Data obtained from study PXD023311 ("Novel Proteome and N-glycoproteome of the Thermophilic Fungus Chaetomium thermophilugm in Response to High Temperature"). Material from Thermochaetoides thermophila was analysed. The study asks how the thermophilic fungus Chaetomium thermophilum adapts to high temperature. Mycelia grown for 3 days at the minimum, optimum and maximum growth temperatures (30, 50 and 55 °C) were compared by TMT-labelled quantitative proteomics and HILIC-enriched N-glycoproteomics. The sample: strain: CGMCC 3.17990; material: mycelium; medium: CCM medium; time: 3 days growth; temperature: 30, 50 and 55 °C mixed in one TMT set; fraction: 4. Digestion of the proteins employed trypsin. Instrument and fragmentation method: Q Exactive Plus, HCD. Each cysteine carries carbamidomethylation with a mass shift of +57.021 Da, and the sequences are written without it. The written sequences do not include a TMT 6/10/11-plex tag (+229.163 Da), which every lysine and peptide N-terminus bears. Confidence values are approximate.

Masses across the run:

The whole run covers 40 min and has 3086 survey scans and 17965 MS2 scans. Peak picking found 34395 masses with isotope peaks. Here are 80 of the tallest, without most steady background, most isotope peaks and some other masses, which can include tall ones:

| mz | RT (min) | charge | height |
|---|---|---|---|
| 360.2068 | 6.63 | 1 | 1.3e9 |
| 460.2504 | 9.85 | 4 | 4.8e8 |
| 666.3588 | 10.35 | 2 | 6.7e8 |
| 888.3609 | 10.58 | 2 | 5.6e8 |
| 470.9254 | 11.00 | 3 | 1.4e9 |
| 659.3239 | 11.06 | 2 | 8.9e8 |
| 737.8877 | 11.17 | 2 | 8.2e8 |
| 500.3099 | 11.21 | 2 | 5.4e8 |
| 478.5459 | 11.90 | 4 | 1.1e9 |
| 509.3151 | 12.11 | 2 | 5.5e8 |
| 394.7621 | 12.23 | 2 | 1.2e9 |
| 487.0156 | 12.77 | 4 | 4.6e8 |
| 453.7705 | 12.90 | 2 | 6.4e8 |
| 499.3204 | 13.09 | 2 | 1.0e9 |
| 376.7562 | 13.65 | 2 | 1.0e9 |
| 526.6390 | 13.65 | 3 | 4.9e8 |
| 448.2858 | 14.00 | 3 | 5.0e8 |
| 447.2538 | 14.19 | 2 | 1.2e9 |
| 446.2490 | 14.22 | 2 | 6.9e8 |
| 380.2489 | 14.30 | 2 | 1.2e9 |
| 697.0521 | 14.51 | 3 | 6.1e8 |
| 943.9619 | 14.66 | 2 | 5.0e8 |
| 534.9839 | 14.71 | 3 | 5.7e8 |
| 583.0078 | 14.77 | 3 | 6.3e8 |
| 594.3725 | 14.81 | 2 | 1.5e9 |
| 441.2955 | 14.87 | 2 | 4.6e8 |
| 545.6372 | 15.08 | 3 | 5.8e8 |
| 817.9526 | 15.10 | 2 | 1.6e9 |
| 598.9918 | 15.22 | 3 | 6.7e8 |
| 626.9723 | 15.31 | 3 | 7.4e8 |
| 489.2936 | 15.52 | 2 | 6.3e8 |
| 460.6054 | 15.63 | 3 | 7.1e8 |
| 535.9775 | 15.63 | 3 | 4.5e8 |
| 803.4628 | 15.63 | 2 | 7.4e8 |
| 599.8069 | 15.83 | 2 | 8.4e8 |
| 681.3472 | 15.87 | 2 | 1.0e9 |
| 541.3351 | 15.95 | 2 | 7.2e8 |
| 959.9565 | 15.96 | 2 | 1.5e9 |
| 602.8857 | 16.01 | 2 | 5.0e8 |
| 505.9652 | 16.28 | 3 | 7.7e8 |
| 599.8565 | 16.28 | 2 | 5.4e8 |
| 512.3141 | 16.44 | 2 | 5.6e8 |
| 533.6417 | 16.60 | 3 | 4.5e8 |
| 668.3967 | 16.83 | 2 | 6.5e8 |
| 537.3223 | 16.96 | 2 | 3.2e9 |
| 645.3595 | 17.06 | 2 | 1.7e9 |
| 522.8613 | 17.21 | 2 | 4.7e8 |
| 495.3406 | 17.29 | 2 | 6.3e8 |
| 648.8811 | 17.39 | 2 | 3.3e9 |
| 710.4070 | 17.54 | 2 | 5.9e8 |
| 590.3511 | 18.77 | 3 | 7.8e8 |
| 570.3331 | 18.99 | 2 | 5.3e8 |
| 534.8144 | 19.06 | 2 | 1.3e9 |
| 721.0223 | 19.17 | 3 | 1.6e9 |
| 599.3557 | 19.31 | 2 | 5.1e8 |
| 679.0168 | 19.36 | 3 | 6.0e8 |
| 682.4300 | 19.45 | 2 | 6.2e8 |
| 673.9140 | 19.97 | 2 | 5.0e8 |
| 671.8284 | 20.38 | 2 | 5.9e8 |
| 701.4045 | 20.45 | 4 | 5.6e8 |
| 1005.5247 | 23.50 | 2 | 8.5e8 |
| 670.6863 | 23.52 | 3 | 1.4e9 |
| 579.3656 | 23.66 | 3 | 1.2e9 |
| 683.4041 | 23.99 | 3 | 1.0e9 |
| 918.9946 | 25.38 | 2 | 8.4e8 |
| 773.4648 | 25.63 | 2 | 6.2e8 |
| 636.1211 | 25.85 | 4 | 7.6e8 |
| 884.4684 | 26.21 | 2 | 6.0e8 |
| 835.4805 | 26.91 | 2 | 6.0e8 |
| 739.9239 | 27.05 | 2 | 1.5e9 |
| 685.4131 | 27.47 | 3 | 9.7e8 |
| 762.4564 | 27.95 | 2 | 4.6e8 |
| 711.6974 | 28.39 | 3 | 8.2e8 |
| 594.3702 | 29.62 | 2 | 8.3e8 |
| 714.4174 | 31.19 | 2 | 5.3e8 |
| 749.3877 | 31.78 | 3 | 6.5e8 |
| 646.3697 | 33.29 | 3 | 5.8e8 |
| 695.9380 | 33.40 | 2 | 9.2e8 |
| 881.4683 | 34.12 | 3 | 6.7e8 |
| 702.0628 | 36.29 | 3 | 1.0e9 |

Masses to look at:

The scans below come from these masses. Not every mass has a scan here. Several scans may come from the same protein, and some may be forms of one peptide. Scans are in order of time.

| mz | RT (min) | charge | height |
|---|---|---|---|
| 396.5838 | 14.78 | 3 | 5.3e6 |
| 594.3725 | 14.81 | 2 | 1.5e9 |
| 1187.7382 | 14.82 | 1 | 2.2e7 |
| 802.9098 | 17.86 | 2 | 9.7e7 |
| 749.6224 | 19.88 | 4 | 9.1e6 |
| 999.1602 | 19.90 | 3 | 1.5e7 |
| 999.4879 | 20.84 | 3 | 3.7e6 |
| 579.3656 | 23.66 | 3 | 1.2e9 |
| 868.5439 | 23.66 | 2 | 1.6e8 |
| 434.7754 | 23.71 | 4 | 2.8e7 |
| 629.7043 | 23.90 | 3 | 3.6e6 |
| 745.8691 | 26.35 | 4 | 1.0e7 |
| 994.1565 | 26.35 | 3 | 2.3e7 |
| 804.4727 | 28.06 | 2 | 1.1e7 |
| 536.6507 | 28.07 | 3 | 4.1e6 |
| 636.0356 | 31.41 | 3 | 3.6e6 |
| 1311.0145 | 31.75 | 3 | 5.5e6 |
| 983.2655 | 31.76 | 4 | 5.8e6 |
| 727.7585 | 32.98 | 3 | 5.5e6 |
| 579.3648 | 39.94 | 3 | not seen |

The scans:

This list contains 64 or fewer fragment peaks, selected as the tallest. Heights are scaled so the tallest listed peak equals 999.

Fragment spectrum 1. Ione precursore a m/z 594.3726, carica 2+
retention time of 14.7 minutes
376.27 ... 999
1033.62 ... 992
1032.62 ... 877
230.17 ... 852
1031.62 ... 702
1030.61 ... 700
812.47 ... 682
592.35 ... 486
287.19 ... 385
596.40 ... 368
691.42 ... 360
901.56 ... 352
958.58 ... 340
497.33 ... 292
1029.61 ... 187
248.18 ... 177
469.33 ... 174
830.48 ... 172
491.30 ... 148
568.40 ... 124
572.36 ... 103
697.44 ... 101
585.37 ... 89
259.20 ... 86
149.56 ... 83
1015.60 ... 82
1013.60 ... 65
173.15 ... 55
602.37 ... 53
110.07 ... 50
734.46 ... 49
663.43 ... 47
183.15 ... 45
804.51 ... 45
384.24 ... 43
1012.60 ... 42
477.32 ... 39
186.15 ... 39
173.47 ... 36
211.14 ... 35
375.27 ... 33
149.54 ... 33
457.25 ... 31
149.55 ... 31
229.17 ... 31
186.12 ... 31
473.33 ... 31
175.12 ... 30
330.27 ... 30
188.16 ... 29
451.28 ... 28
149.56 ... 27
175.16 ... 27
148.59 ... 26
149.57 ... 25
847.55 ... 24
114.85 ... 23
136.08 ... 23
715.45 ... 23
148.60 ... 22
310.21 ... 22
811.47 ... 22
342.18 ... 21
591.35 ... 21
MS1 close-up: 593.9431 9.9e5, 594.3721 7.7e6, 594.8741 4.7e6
Marked peaks: y1 +K 376.27, y2 +D 491.30, y3 +T 592.35, y4 +V 691.42, y6 +PI 901.56, y6++ 451.28, b1 +G 287.19, b2 +P 384.24, b3 +I 497.33, b4 +V 596.40, b5 +T 697.44, b6 +D 812.47, a1 259.20, a3 469.33, a4 568.40, parent-H2O++ 585.37, PI-CO internal 183.15, PI internal 211.14, PIV internal 310.21, tag ion 230.17
Putative peptide: GPIVTDK [very strong]
Source protein: ATP synthase subunit beta (CTHT_0006240, G0RYC9, Chaetomium thermophilum)

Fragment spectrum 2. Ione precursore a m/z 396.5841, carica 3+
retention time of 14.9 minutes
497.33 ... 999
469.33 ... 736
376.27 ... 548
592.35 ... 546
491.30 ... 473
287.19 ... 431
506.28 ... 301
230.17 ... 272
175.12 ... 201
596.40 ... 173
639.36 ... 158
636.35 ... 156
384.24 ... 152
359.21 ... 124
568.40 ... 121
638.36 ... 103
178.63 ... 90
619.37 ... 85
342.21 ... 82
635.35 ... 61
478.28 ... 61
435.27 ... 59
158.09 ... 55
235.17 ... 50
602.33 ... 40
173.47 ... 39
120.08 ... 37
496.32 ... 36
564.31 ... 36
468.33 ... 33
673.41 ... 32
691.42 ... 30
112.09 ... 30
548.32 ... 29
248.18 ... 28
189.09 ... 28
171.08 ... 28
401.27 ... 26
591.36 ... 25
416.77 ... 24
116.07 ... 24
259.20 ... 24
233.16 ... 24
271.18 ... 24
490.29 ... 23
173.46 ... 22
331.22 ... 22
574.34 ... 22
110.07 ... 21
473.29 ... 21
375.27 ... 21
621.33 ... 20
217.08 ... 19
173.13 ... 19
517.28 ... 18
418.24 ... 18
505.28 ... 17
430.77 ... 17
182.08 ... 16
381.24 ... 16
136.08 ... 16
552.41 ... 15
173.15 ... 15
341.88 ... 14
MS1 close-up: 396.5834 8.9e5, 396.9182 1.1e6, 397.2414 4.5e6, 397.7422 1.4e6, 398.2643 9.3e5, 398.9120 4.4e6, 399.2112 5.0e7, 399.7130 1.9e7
The same neutral mass as scan 1, at another charge and at about the same time. The peaks in common include that scan's b1, b2, b3, b4, y1, y2, y3 and y4.
Marked peaks: y1 +K 376.27, y2 +D 491.30, y3 +T 592.35, y4 +V 691.42, b1 +G 287.19, b2 +P 384.24, b3 +I 497.33, b4 +V 596.40, y2-H2O 473.29, y3-H2O 574.34, y4-H2O 673.41, a1 259.20, a3 469.33, a4 568.40, TD-CO internal 189.09, TD internal 217.08, tag ion 230.17
Putative peptide: GPIVTDK [very strong]
Source protein: ATP synthase subunit beta (CTHT_0006240, G0RYC9, Chaetomium thermophilum)

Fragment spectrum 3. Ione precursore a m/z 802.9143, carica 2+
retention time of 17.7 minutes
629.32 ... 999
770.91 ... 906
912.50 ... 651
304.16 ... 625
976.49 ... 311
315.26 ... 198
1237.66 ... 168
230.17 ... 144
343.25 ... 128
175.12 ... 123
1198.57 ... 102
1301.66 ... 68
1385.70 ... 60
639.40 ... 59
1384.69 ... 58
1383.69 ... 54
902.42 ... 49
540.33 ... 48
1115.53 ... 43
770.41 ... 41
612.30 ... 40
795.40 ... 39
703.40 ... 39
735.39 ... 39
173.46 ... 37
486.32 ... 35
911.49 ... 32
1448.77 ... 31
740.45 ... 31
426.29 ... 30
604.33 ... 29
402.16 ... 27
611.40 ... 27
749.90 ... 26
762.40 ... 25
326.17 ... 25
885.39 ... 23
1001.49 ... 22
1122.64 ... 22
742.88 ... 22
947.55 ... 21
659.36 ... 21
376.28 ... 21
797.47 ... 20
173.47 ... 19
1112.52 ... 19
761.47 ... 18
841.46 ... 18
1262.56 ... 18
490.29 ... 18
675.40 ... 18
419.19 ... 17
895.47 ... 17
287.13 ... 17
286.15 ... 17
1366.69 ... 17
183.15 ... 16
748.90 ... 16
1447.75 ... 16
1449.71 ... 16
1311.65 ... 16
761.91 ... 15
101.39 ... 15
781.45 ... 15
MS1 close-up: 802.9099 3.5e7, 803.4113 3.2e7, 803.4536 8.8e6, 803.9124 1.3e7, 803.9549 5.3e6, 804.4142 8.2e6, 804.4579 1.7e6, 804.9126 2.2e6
Marked peaks: y1 +R 175.12, y2 +E 304.16, y3 +D 419.19, y5 +PI 629.32, y8 +TGD 902.42, y9 +V 1001.49, y10 +N 1115.53, y11 +M[Oxidation] 1262.56, b1 +I 343.25, b2 +M[Oxidation] 490.29, b3 +N 604.33, b4 +V 703.40, b7 +TGD 976.49, b10 +PID 1301.66, y2-H2O 286.15, y2-NH3 287.13, y3-NH3 402.16, y5-NH3 612.30, y8-NH3 885.39, y11-CH4SO 1198.57, b2-CH4SO 426.29, b3-CH4SO 540.33, b4-CH4SO 639.40, b5-CH4SO 740.45, b6-CH4SO 797.47, b7-CH4SO 912.50, b9-CH4SO 1122.64, b10-CH4SO 1237.66, b11-CH4SO 1366.69, a1 315.26, a4 675.40, parent-CH4SO++ 770.91, DPI internal 326.17, tag ion 230.17
Putative peptide: IM[Oxidation]NVTGDPIDER [strong]
Source protein: ATP synthase subunit beta (CTHT_0006240, G0RYC9, Chaetomium thermophilum)

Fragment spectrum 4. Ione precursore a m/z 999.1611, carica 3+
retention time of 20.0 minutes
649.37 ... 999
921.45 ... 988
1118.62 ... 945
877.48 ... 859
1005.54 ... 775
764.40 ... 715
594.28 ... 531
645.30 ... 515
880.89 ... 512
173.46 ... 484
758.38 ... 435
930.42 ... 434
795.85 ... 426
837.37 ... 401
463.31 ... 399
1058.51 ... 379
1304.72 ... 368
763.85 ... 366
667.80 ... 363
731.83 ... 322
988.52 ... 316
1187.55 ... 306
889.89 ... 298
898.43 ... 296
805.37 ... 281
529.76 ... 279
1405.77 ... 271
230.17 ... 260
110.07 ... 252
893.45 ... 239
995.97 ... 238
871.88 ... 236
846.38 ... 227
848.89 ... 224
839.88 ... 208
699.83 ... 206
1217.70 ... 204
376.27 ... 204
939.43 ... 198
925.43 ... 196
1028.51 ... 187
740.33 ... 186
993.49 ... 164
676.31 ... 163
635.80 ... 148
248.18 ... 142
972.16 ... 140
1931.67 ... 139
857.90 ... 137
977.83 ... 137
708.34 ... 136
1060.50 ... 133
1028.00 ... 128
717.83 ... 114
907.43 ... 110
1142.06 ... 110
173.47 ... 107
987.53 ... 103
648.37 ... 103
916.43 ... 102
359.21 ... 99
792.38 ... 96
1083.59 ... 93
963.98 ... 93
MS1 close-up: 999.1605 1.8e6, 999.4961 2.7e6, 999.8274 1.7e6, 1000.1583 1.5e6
Marked peaks: y1 +K 376.27, y2 +S 463.31, y4 +GE 649.37, y5 +D 764.40, y6 +L 877.48, y7 +Q 1005.54, y8 +I 1118.62, y9 +V 1217.70, y10 +S 1304.72, y11 +T 1405.77, b1 +E 359.21, b4 +GND 645.30, b5 +L 758.38, b6 +Y 921.45, b7 +H 1058.51, b7++ 529.76, b8 +E 1187.55, b8++ 594.28, b9++ +M[Oxidation] 667.80, b10++ +Q 731.83, b11++ +Q 795.85, b12++ +T 846.38, b13++ +S 889.89, b14++ +V 939.43, b15++ +I 995.97, y7-H2O 987.53, y7-NH3 988.52, b12-H2O++ 837.37, b13-H2O++ 880.89, b14-H2O++ 930.42, a6 893.45, parent-CH4SO+++ 977.83, parent-NH3+++ 993.49, imm. H 110.07, tag ion 230.17
Putative peptide: EGNDLYHEM[Oxidation]QQTSVIQLDGESK [very strong]
Source protein: ATP synthase subunit beta (CTHT_0006240, G0RYC9, Chaetomium thermophilum)

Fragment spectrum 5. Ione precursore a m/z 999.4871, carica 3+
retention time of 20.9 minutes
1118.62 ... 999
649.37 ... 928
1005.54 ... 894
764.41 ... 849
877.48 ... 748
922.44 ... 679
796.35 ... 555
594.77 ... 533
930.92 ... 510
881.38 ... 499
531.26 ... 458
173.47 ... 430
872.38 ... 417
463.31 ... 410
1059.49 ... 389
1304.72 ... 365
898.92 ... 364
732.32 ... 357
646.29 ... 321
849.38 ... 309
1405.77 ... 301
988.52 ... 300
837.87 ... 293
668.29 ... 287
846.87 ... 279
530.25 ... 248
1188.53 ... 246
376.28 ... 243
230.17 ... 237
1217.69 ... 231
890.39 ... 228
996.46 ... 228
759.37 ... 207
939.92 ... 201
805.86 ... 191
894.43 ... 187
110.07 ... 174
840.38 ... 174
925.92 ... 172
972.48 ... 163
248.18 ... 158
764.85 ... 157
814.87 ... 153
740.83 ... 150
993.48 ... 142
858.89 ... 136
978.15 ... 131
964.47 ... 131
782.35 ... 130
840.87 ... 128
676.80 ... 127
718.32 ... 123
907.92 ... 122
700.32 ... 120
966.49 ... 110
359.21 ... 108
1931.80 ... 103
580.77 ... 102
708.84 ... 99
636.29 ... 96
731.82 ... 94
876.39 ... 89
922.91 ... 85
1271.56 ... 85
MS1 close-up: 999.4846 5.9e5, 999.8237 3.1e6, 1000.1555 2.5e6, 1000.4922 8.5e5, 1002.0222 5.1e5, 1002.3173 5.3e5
Against scan 4, the neutral mass is about 0.98 Da heavier. Recurring here: that scan's y2, y4, y6, y7, y8, y9, y10 and y11. Moved by the same mass, divided by the ion's charge: scan 4's b4 to 646.29, b5 to 759.37, b6 to 922.44, b7 to 1059.49, b7++ to 530.25.
Marked peaks: y1 +K 376.28, y2 +S 463.31, y4 +GE 649.37, y6 +LD 877.48, y7 +Q 1005.54, y8 +I 1118.62, y9 +V 1217.69, y10 +S 1304.72, y11 +T 1405.77, b1 +E 359.21, b3 +GN[Deamidated] 531.26, b4 +D 646.29, b5 +L 759.37, b6 +Y 922.44, b7 +H 1059.49, b7++ 530.25, b8 +E 1188.53, b8++ 594.77, b9++ +M[Oxidation] 668.29, b10++ +Q 732.32, b11++ +Q 796.35, b12++ +T 846.87, b13++ +S 890.39, b14++ +V 939.92, b15++ +I 996.46, y7-NH3 988.52, b9-CH4SO 1271.56, b12-H2O++ 837.87, b13-H2O++ 881.38, b14-H2O++ 930.92, a6 894.43, parent-CH4SO+++ 978.15, parent-H2O+++ 993.48, imm. H 110.07, tag ion 230.17
Putative peptide: EGN[Deamidated]DLYHEM[Oxidation]QQTSVIQLDGESK [very strong]
Source protein: ATP synthase subunit beta (CTHT_0006240, G0RYC9, Chaetomium thermophilum)

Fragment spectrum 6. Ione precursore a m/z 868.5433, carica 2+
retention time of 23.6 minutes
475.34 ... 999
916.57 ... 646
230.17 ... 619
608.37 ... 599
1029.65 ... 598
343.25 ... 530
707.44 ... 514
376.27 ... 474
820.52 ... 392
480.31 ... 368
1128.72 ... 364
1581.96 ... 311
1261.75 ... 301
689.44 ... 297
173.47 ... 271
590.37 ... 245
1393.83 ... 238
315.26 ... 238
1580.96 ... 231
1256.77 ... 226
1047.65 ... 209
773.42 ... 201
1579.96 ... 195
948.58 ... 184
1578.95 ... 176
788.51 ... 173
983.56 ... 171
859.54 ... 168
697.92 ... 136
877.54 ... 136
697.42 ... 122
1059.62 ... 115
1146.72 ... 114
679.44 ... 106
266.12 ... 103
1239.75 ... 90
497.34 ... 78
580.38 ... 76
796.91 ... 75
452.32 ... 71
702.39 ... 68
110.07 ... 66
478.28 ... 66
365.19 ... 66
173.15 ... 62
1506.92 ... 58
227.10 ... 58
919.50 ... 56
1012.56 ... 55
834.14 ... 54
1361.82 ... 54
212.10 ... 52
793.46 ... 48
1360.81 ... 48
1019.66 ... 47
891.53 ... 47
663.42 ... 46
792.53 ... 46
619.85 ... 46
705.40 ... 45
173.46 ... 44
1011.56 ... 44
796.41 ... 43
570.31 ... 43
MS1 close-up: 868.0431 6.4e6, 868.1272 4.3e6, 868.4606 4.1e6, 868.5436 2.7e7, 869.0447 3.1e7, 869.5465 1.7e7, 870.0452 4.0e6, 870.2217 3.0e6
Marked peaks: y1 +K 376.27, y2 +V 475.34, y3 +D 590.37, y4 +V 689.44, y5 +V 788.51, y6 +A 859.54, y7 +G 916.57, y8 +I 1029.65, y9 +V 1128.72, y10 +Q 1256.77, y11 +H 1393.83, y11++ 697.42, b1 +I 343.25, b2 +H 480.31, b3 +Q 608.37, b4 +V 707.44, b5 +I 820.52, b6 +G 877.54, b7 +A 948.58, b8 +V 1047.65, b9 +V 1146.72, b10 +D 1261.75, b11 +V 1360.81, y10-NH3 1239.75, a1 315.26, a2 452.32, a3 580.38, a4 679.44, a5 792.53, a8 1019.66, HQ internal 266.12, HQV internal 365.19, HQVI internal 478.28, imm. H 110.07, tag ion 230.17, y11++ iso1 697.92, b11 iso1 1361.82
Putative peptide: IHQVIGAVVDVK [very strong]
Source protein: ATP synthase subunit beta (CTHT_0006240, G0RYC9, Chaetomium thermophilum)

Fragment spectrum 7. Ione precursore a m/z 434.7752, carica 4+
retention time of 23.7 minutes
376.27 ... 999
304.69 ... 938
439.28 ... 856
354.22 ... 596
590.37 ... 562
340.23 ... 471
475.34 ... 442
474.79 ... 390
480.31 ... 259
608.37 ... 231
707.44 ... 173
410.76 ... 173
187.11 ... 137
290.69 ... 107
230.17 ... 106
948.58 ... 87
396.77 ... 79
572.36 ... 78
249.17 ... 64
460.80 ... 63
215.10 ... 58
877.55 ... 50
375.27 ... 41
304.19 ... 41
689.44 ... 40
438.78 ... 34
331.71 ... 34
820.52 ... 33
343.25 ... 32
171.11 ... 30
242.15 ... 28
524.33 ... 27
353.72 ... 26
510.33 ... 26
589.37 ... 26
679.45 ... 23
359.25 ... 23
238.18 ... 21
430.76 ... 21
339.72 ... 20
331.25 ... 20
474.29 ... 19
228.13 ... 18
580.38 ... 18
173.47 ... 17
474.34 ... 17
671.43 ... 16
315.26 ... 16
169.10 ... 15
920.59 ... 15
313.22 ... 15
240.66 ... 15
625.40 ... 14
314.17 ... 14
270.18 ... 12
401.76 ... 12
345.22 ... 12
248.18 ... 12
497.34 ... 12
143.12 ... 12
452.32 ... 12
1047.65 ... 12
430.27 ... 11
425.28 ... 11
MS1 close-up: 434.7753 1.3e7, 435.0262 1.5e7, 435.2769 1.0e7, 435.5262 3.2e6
The same neutral mass as scan 6, at another charge and at about the same time. Shared peaks include that scan's b5, b6, b7, b8, y1, y2, y3 and y4.
Marked peaks: y1 +K 376.27, y2 +V 475.34, y2++ 238.18, y3 +D 590.37, y4 +V 689.44, y4++ 345.22, b1 +I 343.25, b2 +H 480.31, b2++ 240.66, b3 +Q 608.37, b3++ 304.69, b4 +V 707.44, b4++ 354.22, b5 +I 820.52, b5++ 410.76, b6 +G 877.55, b6++ 439.28, b7 +A 948.58, b7++ 474.79, b8 +V 1047.65, b8++ 524.33, y1-NH3 359.25, y3-H2O 572.36, y4-H2O 671.43, b5-H2O++ 401.76, b6-NH3++ 430.76, a1 315.26, a2 452.32, a3 580.38, a4 679.45, a7 920.59, IG-CO internal 143.12, IG internal 171.11, VD-CO internal 187.11, VD internal 215.10, QV internal 228.13, IGA internal 242.15, VIG internal 270.18, VVD internal 314.17, tag ion 230.17
Putative peptide: IHQVIGAVVDVK [very strong]
Source protein: ATP synthase subunit beta (CTHT_0006240, G0RYC9, Chaetomium thermophilum)

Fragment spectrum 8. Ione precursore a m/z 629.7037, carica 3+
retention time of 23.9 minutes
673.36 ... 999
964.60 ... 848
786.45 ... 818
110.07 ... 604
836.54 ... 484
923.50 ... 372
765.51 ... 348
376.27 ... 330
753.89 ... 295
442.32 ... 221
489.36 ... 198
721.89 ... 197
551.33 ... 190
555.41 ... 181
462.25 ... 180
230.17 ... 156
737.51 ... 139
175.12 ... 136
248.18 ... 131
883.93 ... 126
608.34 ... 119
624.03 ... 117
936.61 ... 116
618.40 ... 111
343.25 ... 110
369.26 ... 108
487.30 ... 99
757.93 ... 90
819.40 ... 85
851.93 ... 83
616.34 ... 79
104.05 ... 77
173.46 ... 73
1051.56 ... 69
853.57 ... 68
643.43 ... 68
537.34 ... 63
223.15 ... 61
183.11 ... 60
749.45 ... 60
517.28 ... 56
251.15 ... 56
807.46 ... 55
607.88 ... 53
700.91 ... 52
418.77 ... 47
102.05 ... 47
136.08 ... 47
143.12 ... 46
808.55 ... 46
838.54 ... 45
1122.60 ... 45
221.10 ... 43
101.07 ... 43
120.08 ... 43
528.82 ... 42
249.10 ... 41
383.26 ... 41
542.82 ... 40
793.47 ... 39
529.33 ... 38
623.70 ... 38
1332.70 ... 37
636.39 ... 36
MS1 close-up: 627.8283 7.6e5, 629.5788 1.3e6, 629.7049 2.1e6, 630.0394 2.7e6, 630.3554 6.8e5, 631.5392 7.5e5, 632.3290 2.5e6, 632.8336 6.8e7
Marked peaks: y1 +R 175.12, y4 +NVV 487.30, y5 +E 616.34, y6 +G 673.36, y7 +L 786.45, y8 +H 923.50, y8++ 462.25, y9 +Q 1051.56, y10 +A 1122.60, y12 +E[Dehydrated]V 1332.70, b1 +L 343.25, b2 +V 442.32, b3 +L 555.41, b5 +E[Dehydrated]V 765.51, b6 +A 836.54, b7 +Q 964.60, b8++ +H 551.33, b9++ +L 607.88, b10++ +G 636.39, b11++ +E 700.91, b12++ +N 757.93, b13++ +V 807.46, y9-H2O++ 517.28, b8-NH3++ 542.82, a5 737.51, a6 808.55, a7 936.61, parent-H2O+++ 623.70, parent-NH3+++ 624.03, HL-CO internal 223.15, HL internal 251.15, imm. Q 101.07, imm. E 102.05, imm. H 110.07, tag ion 230.17
Putative peptide: LVLE[Dehydrated]VAQHLGENVVR [strong]
Source protein: ATP synthase subunit beta (CTHT_0006240, G0RYC9, Chaetomium thermophilum)

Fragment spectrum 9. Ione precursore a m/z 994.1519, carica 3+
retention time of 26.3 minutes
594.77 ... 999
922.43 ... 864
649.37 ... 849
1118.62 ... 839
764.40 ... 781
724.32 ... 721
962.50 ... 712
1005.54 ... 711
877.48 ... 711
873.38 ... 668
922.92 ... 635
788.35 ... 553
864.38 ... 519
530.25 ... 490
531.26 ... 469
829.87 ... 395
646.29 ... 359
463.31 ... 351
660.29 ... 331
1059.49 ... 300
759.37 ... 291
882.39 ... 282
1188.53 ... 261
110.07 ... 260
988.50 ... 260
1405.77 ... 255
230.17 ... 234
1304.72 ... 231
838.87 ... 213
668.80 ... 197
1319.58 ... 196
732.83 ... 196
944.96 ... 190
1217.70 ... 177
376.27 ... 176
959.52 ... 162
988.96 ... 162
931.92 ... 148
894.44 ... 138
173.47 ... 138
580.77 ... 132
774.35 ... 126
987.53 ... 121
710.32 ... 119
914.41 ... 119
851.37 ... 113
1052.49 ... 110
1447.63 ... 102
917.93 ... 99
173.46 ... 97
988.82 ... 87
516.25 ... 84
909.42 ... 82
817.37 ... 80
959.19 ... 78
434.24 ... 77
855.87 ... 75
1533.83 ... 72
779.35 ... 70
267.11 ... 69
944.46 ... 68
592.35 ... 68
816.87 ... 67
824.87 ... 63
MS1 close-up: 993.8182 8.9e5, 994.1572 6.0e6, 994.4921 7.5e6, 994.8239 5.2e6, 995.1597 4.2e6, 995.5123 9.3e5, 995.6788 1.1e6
Compared with scan 5, the neutral mass is about 16.01 Da lighter. The peaks in common include scan 5's y2, y4, y6, y7, y8, y9, y10 and y11. Shifted by that mass, divided by the ion's charge: that scan's b9++ to 660.29, b10++ to 724.32, b11++ to 788.35, b12++ to 838.87, b13++ to 882.39.
Marked peaks: y1 +K 376.27, y2 +S 463.31, y3 +E 592.35, y4 +G 649.37, y5 +D 764.40, y6 +L 877.48, y7 +Q 1005.54, y8 +I 1118.62, y9 +V 1217.70, y10 +S 1304.72, y11 +T 1405.77, y12 +Q 1533.83, b3 +EGN[Deamidated] 531.26, b4 +D 646.29, b5 +L 759.37, b6 +Y 922.43, b7 +H 1059.49, b7++ 530.25, b8 +E 1188.53, b8++ 594.77, b9 +M 1319.58, b9++ 660.29, b10 +Q 1447.63, b10++ 724.32, b11++ +Q 788.35, b12++ +T 838.87, b13++ +S 882.39, b14++ +V 931.92, b16++ +IQ 1052.49, y7-H2O 987.53, b11-H2O++ 779.35, b12-H2O++ 829.87, b13-H2O++ 873.38, b14-H2O++ 922.92, a6 894.44, HE internal 267.11, imm. H 110.07, tag ion 230.17
Putative peptide: EGN[Deamidated]DLYHEMQQTSVIQLDGESK [strong]
Source protein: ATP synthase subunit beta (CTHT_0006240, G0RYC9, Chaetomium thermophilum)

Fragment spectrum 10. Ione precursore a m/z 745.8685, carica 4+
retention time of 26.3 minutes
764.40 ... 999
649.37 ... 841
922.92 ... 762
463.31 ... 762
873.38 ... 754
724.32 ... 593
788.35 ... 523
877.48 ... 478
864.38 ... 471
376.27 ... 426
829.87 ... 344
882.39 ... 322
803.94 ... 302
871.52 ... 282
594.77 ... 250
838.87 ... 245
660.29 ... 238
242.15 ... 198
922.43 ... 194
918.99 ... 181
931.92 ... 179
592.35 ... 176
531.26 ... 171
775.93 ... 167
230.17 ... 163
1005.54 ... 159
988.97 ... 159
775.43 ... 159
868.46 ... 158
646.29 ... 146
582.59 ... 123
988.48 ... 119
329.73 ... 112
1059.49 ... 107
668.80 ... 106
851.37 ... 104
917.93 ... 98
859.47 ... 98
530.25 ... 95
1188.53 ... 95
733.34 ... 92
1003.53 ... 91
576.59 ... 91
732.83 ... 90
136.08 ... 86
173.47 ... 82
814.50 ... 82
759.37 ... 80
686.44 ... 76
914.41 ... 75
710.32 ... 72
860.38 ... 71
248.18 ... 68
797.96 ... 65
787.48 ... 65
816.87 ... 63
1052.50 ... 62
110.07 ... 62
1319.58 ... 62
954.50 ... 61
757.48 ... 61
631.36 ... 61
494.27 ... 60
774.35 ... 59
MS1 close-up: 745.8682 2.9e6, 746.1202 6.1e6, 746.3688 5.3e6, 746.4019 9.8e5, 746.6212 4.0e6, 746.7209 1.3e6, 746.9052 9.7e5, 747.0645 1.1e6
Same neutral mass as scan 9, in a different charge state and at about the same time. Recurring here: that scan's b16++, y1, y2, y3, y4, y5, y6 and y7.
Marked peaks: y1 +K 376.27, y2 +S 463.31, y3 +E 592.35, y4 +G 649.37, y5 +D 764.40, y6 +L 877.48, y7 +Q 1005.54, b3 +EGN[Deamidated] 531.26, b4 +D 646.29, b5 +L 759.37, b6 +Y 922.43, b7 +H 1059.49, b7++ 530.25, b8 +E 1188.53, b8++ 594.77, b9 +M 1319.58, b9++ 660.29, b10++ +Q 724.32, b11++ +Q 788.35, b12++ +T 838.87, b13++ +S 882.39, b14++ +V 931.92, b16++ +IQ 1052.50, y4-H2O 631.36, y6-H2O 859.47, y7-H2O++ 494.27, b12-H2O++ 829.87, b13-H2O++ 873.38, b14-H2O++ 922.92, IQ internal 242.15, imm. H 110.07, imm. Y 136.08, tag ion 230.17
Putative peptide: EGN[Deamidated]DLYHEMQQTSVIQLDGESK [strong]
Source protein: ATP synthase subunit beta (CTHT_0006240, G0RYC9, Chaetomium thermophilum)

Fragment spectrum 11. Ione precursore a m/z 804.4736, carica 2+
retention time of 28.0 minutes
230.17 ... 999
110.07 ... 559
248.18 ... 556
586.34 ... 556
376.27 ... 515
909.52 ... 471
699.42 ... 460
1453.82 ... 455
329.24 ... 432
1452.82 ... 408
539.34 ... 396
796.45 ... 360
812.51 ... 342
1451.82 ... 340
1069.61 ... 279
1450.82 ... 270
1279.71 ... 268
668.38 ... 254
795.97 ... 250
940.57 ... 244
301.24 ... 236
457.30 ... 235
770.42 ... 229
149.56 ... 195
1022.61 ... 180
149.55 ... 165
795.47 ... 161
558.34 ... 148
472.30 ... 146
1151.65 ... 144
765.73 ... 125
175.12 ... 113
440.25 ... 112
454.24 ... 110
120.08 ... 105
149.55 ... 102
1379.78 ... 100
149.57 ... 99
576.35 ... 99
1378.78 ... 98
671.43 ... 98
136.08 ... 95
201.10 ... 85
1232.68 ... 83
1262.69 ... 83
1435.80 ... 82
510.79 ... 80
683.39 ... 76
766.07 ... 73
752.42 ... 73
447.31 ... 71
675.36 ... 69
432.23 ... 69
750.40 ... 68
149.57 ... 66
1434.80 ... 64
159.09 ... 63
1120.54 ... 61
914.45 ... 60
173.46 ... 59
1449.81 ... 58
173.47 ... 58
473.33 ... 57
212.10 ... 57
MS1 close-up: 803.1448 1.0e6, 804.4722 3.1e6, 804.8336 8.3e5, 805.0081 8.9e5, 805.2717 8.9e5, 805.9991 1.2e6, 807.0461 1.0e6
Marked peaks: y1 +K 376.27, y2 +Y 539.34, y3 +E 668.38, y4 +Q 796.45, y5 +L 909.52, y6 +I 1022.61, y7 +Q[Deamidated] 1151.65, y8 +Q 1279.71, b1 +V 329.24, b2 +Q 457.30, b3 +Q[Deamidated] 586.34, b4 +I 699.42, b5 +L 812.51, b6 +Q 940.57, b7 +E 1069.61, b8 +Y 1232.68, a1 301.24, a3 558.34, a4 671.43, parent-H2O++ 795.47, parent-NH3++ 795.97, imm. Y 136.08, tag ion 230.17
Putative peptide: VQQ[Deamidated]ILQEYK [very strong]
Source protein: ATP synthase subunit beta (CTHT_0006240, G0RYC9, Chaetomium thermophilum)

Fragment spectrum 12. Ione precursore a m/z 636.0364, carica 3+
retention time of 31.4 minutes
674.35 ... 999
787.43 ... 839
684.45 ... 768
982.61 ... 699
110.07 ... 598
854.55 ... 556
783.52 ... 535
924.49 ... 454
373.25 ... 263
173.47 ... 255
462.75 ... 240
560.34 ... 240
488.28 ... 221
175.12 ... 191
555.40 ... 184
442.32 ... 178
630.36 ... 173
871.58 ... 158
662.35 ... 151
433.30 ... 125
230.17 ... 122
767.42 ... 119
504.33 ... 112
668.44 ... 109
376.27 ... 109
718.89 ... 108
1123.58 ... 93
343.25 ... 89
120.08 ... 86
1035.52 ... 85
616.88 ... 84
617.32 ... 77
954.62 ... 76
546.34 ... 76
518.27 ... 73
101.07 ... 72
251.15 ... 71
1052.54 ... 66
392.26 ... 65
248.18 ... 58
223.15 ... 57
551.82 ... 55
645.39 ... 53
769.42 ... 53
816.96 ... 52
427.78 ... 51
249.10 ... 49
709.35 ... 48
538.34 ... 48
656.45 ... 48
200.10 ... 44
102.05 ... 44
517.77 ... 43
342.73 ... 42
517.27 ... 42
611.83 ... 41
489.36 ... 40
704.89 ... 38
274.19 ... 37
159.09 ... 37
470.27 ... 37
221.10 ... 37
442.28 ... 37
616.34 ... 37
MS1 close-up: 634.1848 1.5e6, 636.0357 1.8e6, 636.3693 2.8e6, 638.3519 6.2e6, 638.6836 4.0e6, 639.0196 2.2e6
Relative to scan 8, the neutral mass is about 19.00 Da heavier. Shared peaks include that scan's b1, b2, b3 and y1. Shifted by that mass, divided by the ion's charge: scan 8's b12++ to 767.42, b13++ to 816.96.
Marked peaks: y1 +R 175.12, y2 +V 274.19, y3 +V 373.25, y4 +N[Deamidated] 488.28, y5 +E 617.32, y6 +G 674.35, y7 +L 787.43, y8 +H 924.49, y8++ 462.75, y9 +Q 1052.54, y10 +A 1123.58, y11++ +V 611.83, b1 +L 343.25, b2 +V 442.32, b3 +L 555.40, b4 +E 684.45, b5 +V 783.52, b6 +A 854.55, b7 +Q 982.61, b8++ +H 560.34, b9++ +L 616.88, b10++ +G 645.39, b12++ +EN[Deamidated] 767.42, b13++ +V 816.96, y4-H2O 470.27, y7-H2O 769.42, y9-NH3 1035.52, y9-H2O++ 517.77, y9-NH3++ 518.27, b8-NH3++ 551.82, a4 656.45, a7 954.62, parent-NH3+++ 630.36, AQ internal 200.10, HL-CO internal 223.15, HL internal 251.15, imm. Q 101.07, imm. E 102.05, imm. H 110.07, tag ion 230.17
Putative peptide: LVLEVAQHLGEN[Deamidated]VVR [very strong]
Source protein: ATP synthase subunit beta (CTHT_0006240, G0RYC9, Chaetomium thermophilum)

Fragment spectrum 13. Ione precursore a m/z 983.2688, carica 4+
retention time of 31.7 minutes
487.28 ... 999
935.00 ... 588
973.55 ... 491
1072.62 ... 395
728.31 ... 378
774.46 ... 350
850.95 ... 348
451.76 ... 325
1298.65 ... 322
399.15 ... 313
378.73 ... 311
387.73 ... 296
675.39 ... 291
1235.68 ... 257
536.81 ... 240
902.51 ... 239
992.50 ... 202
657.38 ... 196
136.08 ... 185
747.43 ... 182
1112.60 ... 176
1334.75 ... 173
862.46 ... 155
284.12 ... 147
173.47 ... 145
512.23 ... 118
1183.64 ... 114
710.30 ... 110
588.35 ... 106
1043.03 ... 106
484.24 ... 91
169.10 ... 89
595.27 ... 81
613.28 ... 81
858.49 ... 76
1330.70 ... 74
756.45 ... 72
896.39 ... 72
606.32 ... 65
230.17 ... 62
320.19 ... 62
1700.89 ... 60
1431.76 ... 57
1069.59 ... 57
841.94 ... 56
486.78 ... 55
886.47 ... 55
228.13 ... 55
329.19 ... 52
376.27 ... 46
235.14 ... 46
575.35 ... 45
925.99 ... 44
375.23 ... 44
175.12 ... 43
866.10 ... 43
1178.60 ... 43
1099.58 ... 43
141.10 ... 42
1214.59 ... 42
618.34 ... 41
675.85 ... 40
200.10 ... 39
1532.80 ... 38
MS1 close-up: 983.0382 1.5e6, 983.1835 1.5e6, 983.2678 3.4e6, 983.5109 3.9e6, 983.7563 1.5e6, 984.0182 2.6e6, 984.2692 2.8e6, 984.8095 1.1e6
Marked peaks: y1 +R 175.12, y3 +LS 375.23, y5 +TV 575.35, y7 +AT 747.43, y8 +D 862.46, y10 +HL 1112.60, y11 +A 1183.64, y12 +F 1330.70, y13 +T 1431.76, y14 +T 1532.80, y16 +PA 1700.89, y16++ 850.95, y17++ +A 886.47, y18++ +P 935.00, y19++ +D 992.50, y20++ +T 1043.03, y21++ +L 1099.58, y23++ +DD 1214.59, y25++ +PA 1298.65, y25+++ 866.10, b4 588.35, b5 +S 675.39, b6 +V 774.46, b7 +Q 902.51, b8 +A 973.55, b9 +V 1072.62, b10 +Y 1235.68, b11 +V 1334.75, y16-H2O++ 841.94, y18-H2O++ 925.99, b5-H2O 657.38, b6-H2O 756.45, PA-CO internal 141.10, PA internal 169.10, QA internal 200.10, VQ internal 228.13, PAD internal 284.12, PADD internal 399.15, PADDL internal 512.23, PADDLT internal 613.28, imm. Y 136.08, tag ion 230.17
Putative peptide: GSITSVQAVYVPADDLTDPAPATTFAHLDATTVLSR [strong]
Source protein: ATP synthase subunit beta (CTHT_0006240, G0RYC9, Chaetomium thermophilum)

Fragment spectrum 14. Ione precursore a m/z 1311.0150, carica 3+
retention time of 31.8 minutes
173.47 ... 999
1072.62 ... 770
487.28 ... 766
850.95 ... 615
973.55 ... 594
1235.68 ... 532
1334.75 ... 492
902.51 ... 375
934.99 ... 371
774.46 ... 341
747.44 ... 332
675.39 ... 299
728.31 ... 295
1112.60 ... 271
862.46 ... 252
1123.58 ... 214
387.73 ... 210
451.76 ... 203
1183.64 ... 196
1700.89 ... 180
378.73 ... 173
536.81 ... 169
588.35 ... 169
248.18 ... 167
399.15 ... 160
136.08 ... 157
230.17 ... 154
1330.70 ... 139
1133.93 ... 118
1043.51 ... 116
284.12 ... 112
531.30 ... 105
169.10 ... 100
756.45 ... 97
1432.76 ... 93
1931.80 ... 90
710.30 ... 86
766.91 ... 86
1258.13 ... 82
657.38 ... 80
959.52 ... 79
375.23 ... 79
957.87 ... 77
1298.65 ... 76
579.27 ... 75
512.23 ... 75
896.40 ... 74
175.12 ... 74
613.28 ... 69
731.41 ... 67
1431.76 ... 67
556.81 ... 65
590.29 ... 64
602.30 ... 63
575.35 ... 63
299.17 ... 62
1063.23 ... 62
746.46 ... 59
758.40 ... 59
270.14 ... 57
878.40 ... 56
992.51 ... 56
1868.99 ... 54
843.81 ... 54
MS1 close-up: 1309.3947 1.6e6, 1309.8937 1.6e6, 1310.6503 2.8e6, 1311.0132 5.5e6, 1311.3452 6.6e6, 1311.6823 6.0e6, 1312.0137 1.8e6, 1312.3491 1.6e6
Marked peaks: y1 +R 175.12, y3 +LS 375.23, y5 +TV 575.35, y7 +AT 747.44, y8 +D 862.46, y10 +HL 1112.60, y10++ 556.81, y11 +A 1183.64, y12 +F 1330.70, y13 +T 1431.76, y14++ +T 766.91, y16 +PA 1700.89, y16++ 850.95, y18 +PA 1868.99, y18++ 934.99, y19++ +D 992.51, y25++ 1298.65, b4 588.35, b5 +S 675.39, b6 +V 774.46, b7 +Q 902.51, b8 +A 973.55, b9 +V 1072.62, b10 +Y 1235.68, b11 +V 1334.75, b5-H2O 657.38, b6-H2O 756.45, a6 746.46, PA internal 169.10, PAT internal 270.14, PAD internal 284.12, VQA internal 299.17, PADD internal 399.15, PADDL internal 512.23, PADDLT internal 613.28, imm. Y 136.08, tag ion 230.17, y13 iso1 1432.76
Putative peptide: GSITSVQAVYVPADDLTDPAPATTFAHLDATTVLSR selected as M+1 [very strong]
Source protein: ATP synthase subunit beta (CTHT_0006240, G0RYC9, Chaetomium thermophilum)

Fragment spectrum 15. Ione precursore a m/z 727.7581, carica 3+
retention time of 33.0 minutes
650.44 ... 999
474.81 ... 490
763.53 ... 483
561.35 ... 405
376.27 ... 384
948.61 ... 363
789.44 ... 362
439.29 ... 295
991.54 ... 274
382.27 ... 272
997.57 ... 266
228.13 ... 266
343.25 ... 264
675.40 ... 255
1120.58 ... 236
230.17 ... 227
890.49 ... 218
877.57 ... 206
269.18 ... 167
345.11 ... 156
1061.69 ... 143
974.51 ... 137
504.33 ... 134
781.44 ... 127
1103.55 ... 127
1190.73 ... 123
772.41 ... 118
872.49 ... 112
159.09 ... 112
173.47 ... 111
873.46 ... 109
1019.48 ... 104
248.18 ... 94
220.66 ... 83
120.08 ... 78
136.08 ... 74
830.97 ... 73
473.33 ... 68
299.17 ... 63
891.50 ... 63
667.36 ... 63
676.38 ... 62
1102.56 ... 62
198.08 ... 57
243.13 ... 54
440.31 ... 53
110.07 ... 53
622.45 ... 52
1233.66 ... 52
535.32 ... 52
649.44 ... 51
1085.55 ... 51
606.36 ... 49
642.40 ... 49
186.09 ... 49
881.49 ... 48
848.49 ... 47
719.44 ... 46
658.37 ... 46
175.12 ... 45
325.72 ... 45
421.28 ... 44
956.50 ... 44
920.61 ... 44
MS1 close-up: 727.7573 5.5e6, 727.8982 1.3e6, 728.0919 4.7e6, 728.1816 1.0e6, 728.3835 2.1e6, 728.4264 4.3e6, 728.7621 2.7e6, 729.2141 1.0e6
Marked peaks: y1 +K 376.27, y2 +Q 504.33, y3 +G 561.35, y4 +N 675.40, y5 +N 789.44, y6 +T 890.49, y7 +T 991.54, y8 +E 1120.58, y9 +L 1233.66, b1 +L 343.25, b2 +P 440.31, b4 +PI 650.44, b5 +L 763.53, b6 +N 877.57, b7 +A 948.61, b8 +L 1061.69, b9 +E 1190.73, y4-NH3 658.37, y5-NH3 772.41, y6-NH3 873.46, y7-NH3 974.51, y8-H2O 1102.56, y8-NH3 1103.55, a4 622.45, a7 920.61, NA internal 186.09, LN internal 228.13, LE internal 243.13, LNA internal 299.17, PPIL internal 421.28, PPILN internal 535.32, PPILNA internal 606.36, tag ion 230.17
Putative peptide: LPPILNALETTNNGQK [very strong]
Source protein: ATP synthase subunit beta (CTHT_0006240, G0RYC9, Chaetomium thermophilum)

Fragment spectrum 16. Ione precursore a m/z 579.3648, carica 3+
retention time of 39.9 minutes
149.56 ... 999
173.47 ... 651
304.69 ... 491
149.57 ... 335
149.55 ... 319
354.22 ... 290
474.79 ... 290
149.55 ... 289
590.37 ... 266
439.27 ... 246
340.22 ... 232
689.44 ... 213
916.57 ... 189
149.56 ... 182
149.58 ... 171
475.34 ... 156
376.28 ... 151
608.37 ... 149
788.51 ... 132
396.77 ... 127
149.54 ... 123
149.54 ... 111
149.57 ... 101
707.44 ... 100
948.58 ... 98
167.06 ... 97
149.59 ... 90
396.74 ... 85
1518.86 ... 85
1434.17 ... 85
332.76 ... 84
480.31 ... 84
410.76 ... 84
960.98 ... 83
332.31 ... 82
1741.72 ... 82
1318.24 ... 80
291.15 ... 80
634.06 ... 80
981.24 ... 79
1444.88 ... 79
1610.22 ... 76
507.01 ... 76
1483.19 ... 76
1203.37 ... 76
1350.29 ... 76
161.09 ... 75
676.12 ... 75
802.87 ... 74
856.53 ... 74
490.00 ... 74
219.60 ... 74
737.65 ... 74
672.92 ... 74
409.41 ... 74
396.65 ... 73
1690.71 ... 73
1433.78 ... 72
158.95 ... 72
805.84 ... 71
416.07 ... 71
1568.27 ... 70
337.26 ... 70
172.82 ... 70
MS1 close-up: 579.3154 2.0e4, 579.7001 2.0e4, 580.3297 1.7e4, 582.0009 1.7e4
Same neutral mass as scan 6, in a different charge state, but 16 min later. Shared peaks include that scan's b4, b7, y1, y2, y3, y4, y5 and y7.
Marked peaks: y1 +K 376.28, y2 +V 475.34, y3 +D 590.37, y4 +V 689.44, y5 +V 788.51, y7 +GA 916.57, b2 +IH 480.31, b3 +Q 608.37, b3++ 304.69, b4 +V 707.44, b4++ 354.22, b5++ +I 410.76, b6++ +G 439.27, b7 +A 948.58, b7++ 474.79
Putative peptide: IHQVIGAVVDVK [very strong]
Source protein: ATP synthase subunit beta (CTHT_0006240, G0RYC9, Chaetomium thermophilum)

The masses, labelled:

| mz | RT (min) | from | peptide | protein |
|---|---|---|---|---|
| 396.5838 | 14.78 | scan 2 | GPIVTDK | ATP synthase subunit beta (G0RYC9) |
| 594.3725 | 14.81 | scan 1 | GPIVTDK | ATP synthase subunit beta (G0RYC9) |
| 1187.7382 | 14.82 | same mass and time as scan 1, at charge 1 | GPIVTDK | ATP synthase subunit beta (G0RYC9) |
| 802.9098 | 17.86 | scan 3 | IM[Oxidation]NVTGDPIDER | ATP synthase subunit beta (G0RYC9) |
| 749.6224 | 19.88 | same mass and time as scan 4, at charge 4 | EGNDLYHEM[Oxidation]QQTSVIQLDGESK | ATP synthase subunit beta (G0RYC9) |
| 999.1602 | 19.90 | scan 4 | EGNDLYHEM[Oxidation]QQTSVIQLDGESK | ATP synthase subunit beta (G0RYC9) |
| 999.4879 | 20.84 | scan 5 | EGN[Deamidated]DLYHEM[Oxidation]QQTSVIQLDGESK | ATP synthase subunit beta (G0RYC9) |
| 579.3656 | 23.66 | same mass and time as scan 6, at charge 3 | IHQVIGAVVDVK | ATP synthase subunit beta (G0RYC9) |
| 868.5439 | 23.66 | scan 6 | IHQVIGAVVDVK | ATP synthase subunit beta (G0RYC9) |
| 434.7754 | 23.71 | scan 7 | IHQVIGAVVDVK | ATP synthase subunit beta (G0RYC9) |
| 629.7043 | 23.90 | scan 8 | LVLE[Dehydrated]VAQHLGENVVR | ATP synthase subunit beta (G0RYC9) |
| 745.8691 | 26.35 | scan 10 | EGN[Deamidated]DLYHEMQQTSVIQLDGESK | ATP synthase subunit beta (G0RYC9) |
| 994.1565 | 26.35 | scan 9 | EGN[Deamidated]DLYHEMQQTSVIQLDGESK | ATP synthase subunit beta (G0RYC9) |
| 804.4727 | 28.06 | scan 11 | VQQ[Deamidated]ILQEYK | ATP synthase subunit beta (G0RYC9) |
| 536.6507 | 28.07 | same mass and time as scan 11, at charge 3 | VQQ[Deamidated]ILQEYK | ATP synthase subunit beta (G0RYC9) |
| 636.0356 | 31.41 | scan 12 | LVLEVAQHLGEN[Deamidated]VVR | ATP synthase subunit beta (G0RYC9) |
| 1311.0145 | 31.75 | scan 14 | GSITSVQAVYVPADDLTDPAPATTFAHLDATTVLSR selected as M+1 | ATP synthase subunit beta (G0RYC9) |
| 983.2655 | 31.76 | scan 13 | GSITSVQAVYVPADDLTDPAPATTFAHLDATTVLSR | ATP synthase subunit beta (G0RYC9) |
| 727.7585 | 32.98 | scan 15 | LPPILNALETTNNGQK | ATP synthase subunit beta (G0RYC9) |
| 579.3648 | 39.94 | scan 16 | IHQVIGAVVDVK | ATP synthase subunit beta (G0RYC9) |

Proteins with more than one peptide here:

- Scans 1, 2, 3, 4, 5, 6, 7, 8, 9, 10, 11, 12, 13, 14, 15 and 16: 8 peptides of ATP synthase subunit beta (CTHT_0006240, G0RYC9, Chaetomium thermophilum). These scans cover residues 55-66, 72-102, 137-155, 235-256, 344-379 and 416-424 of its 524 residues.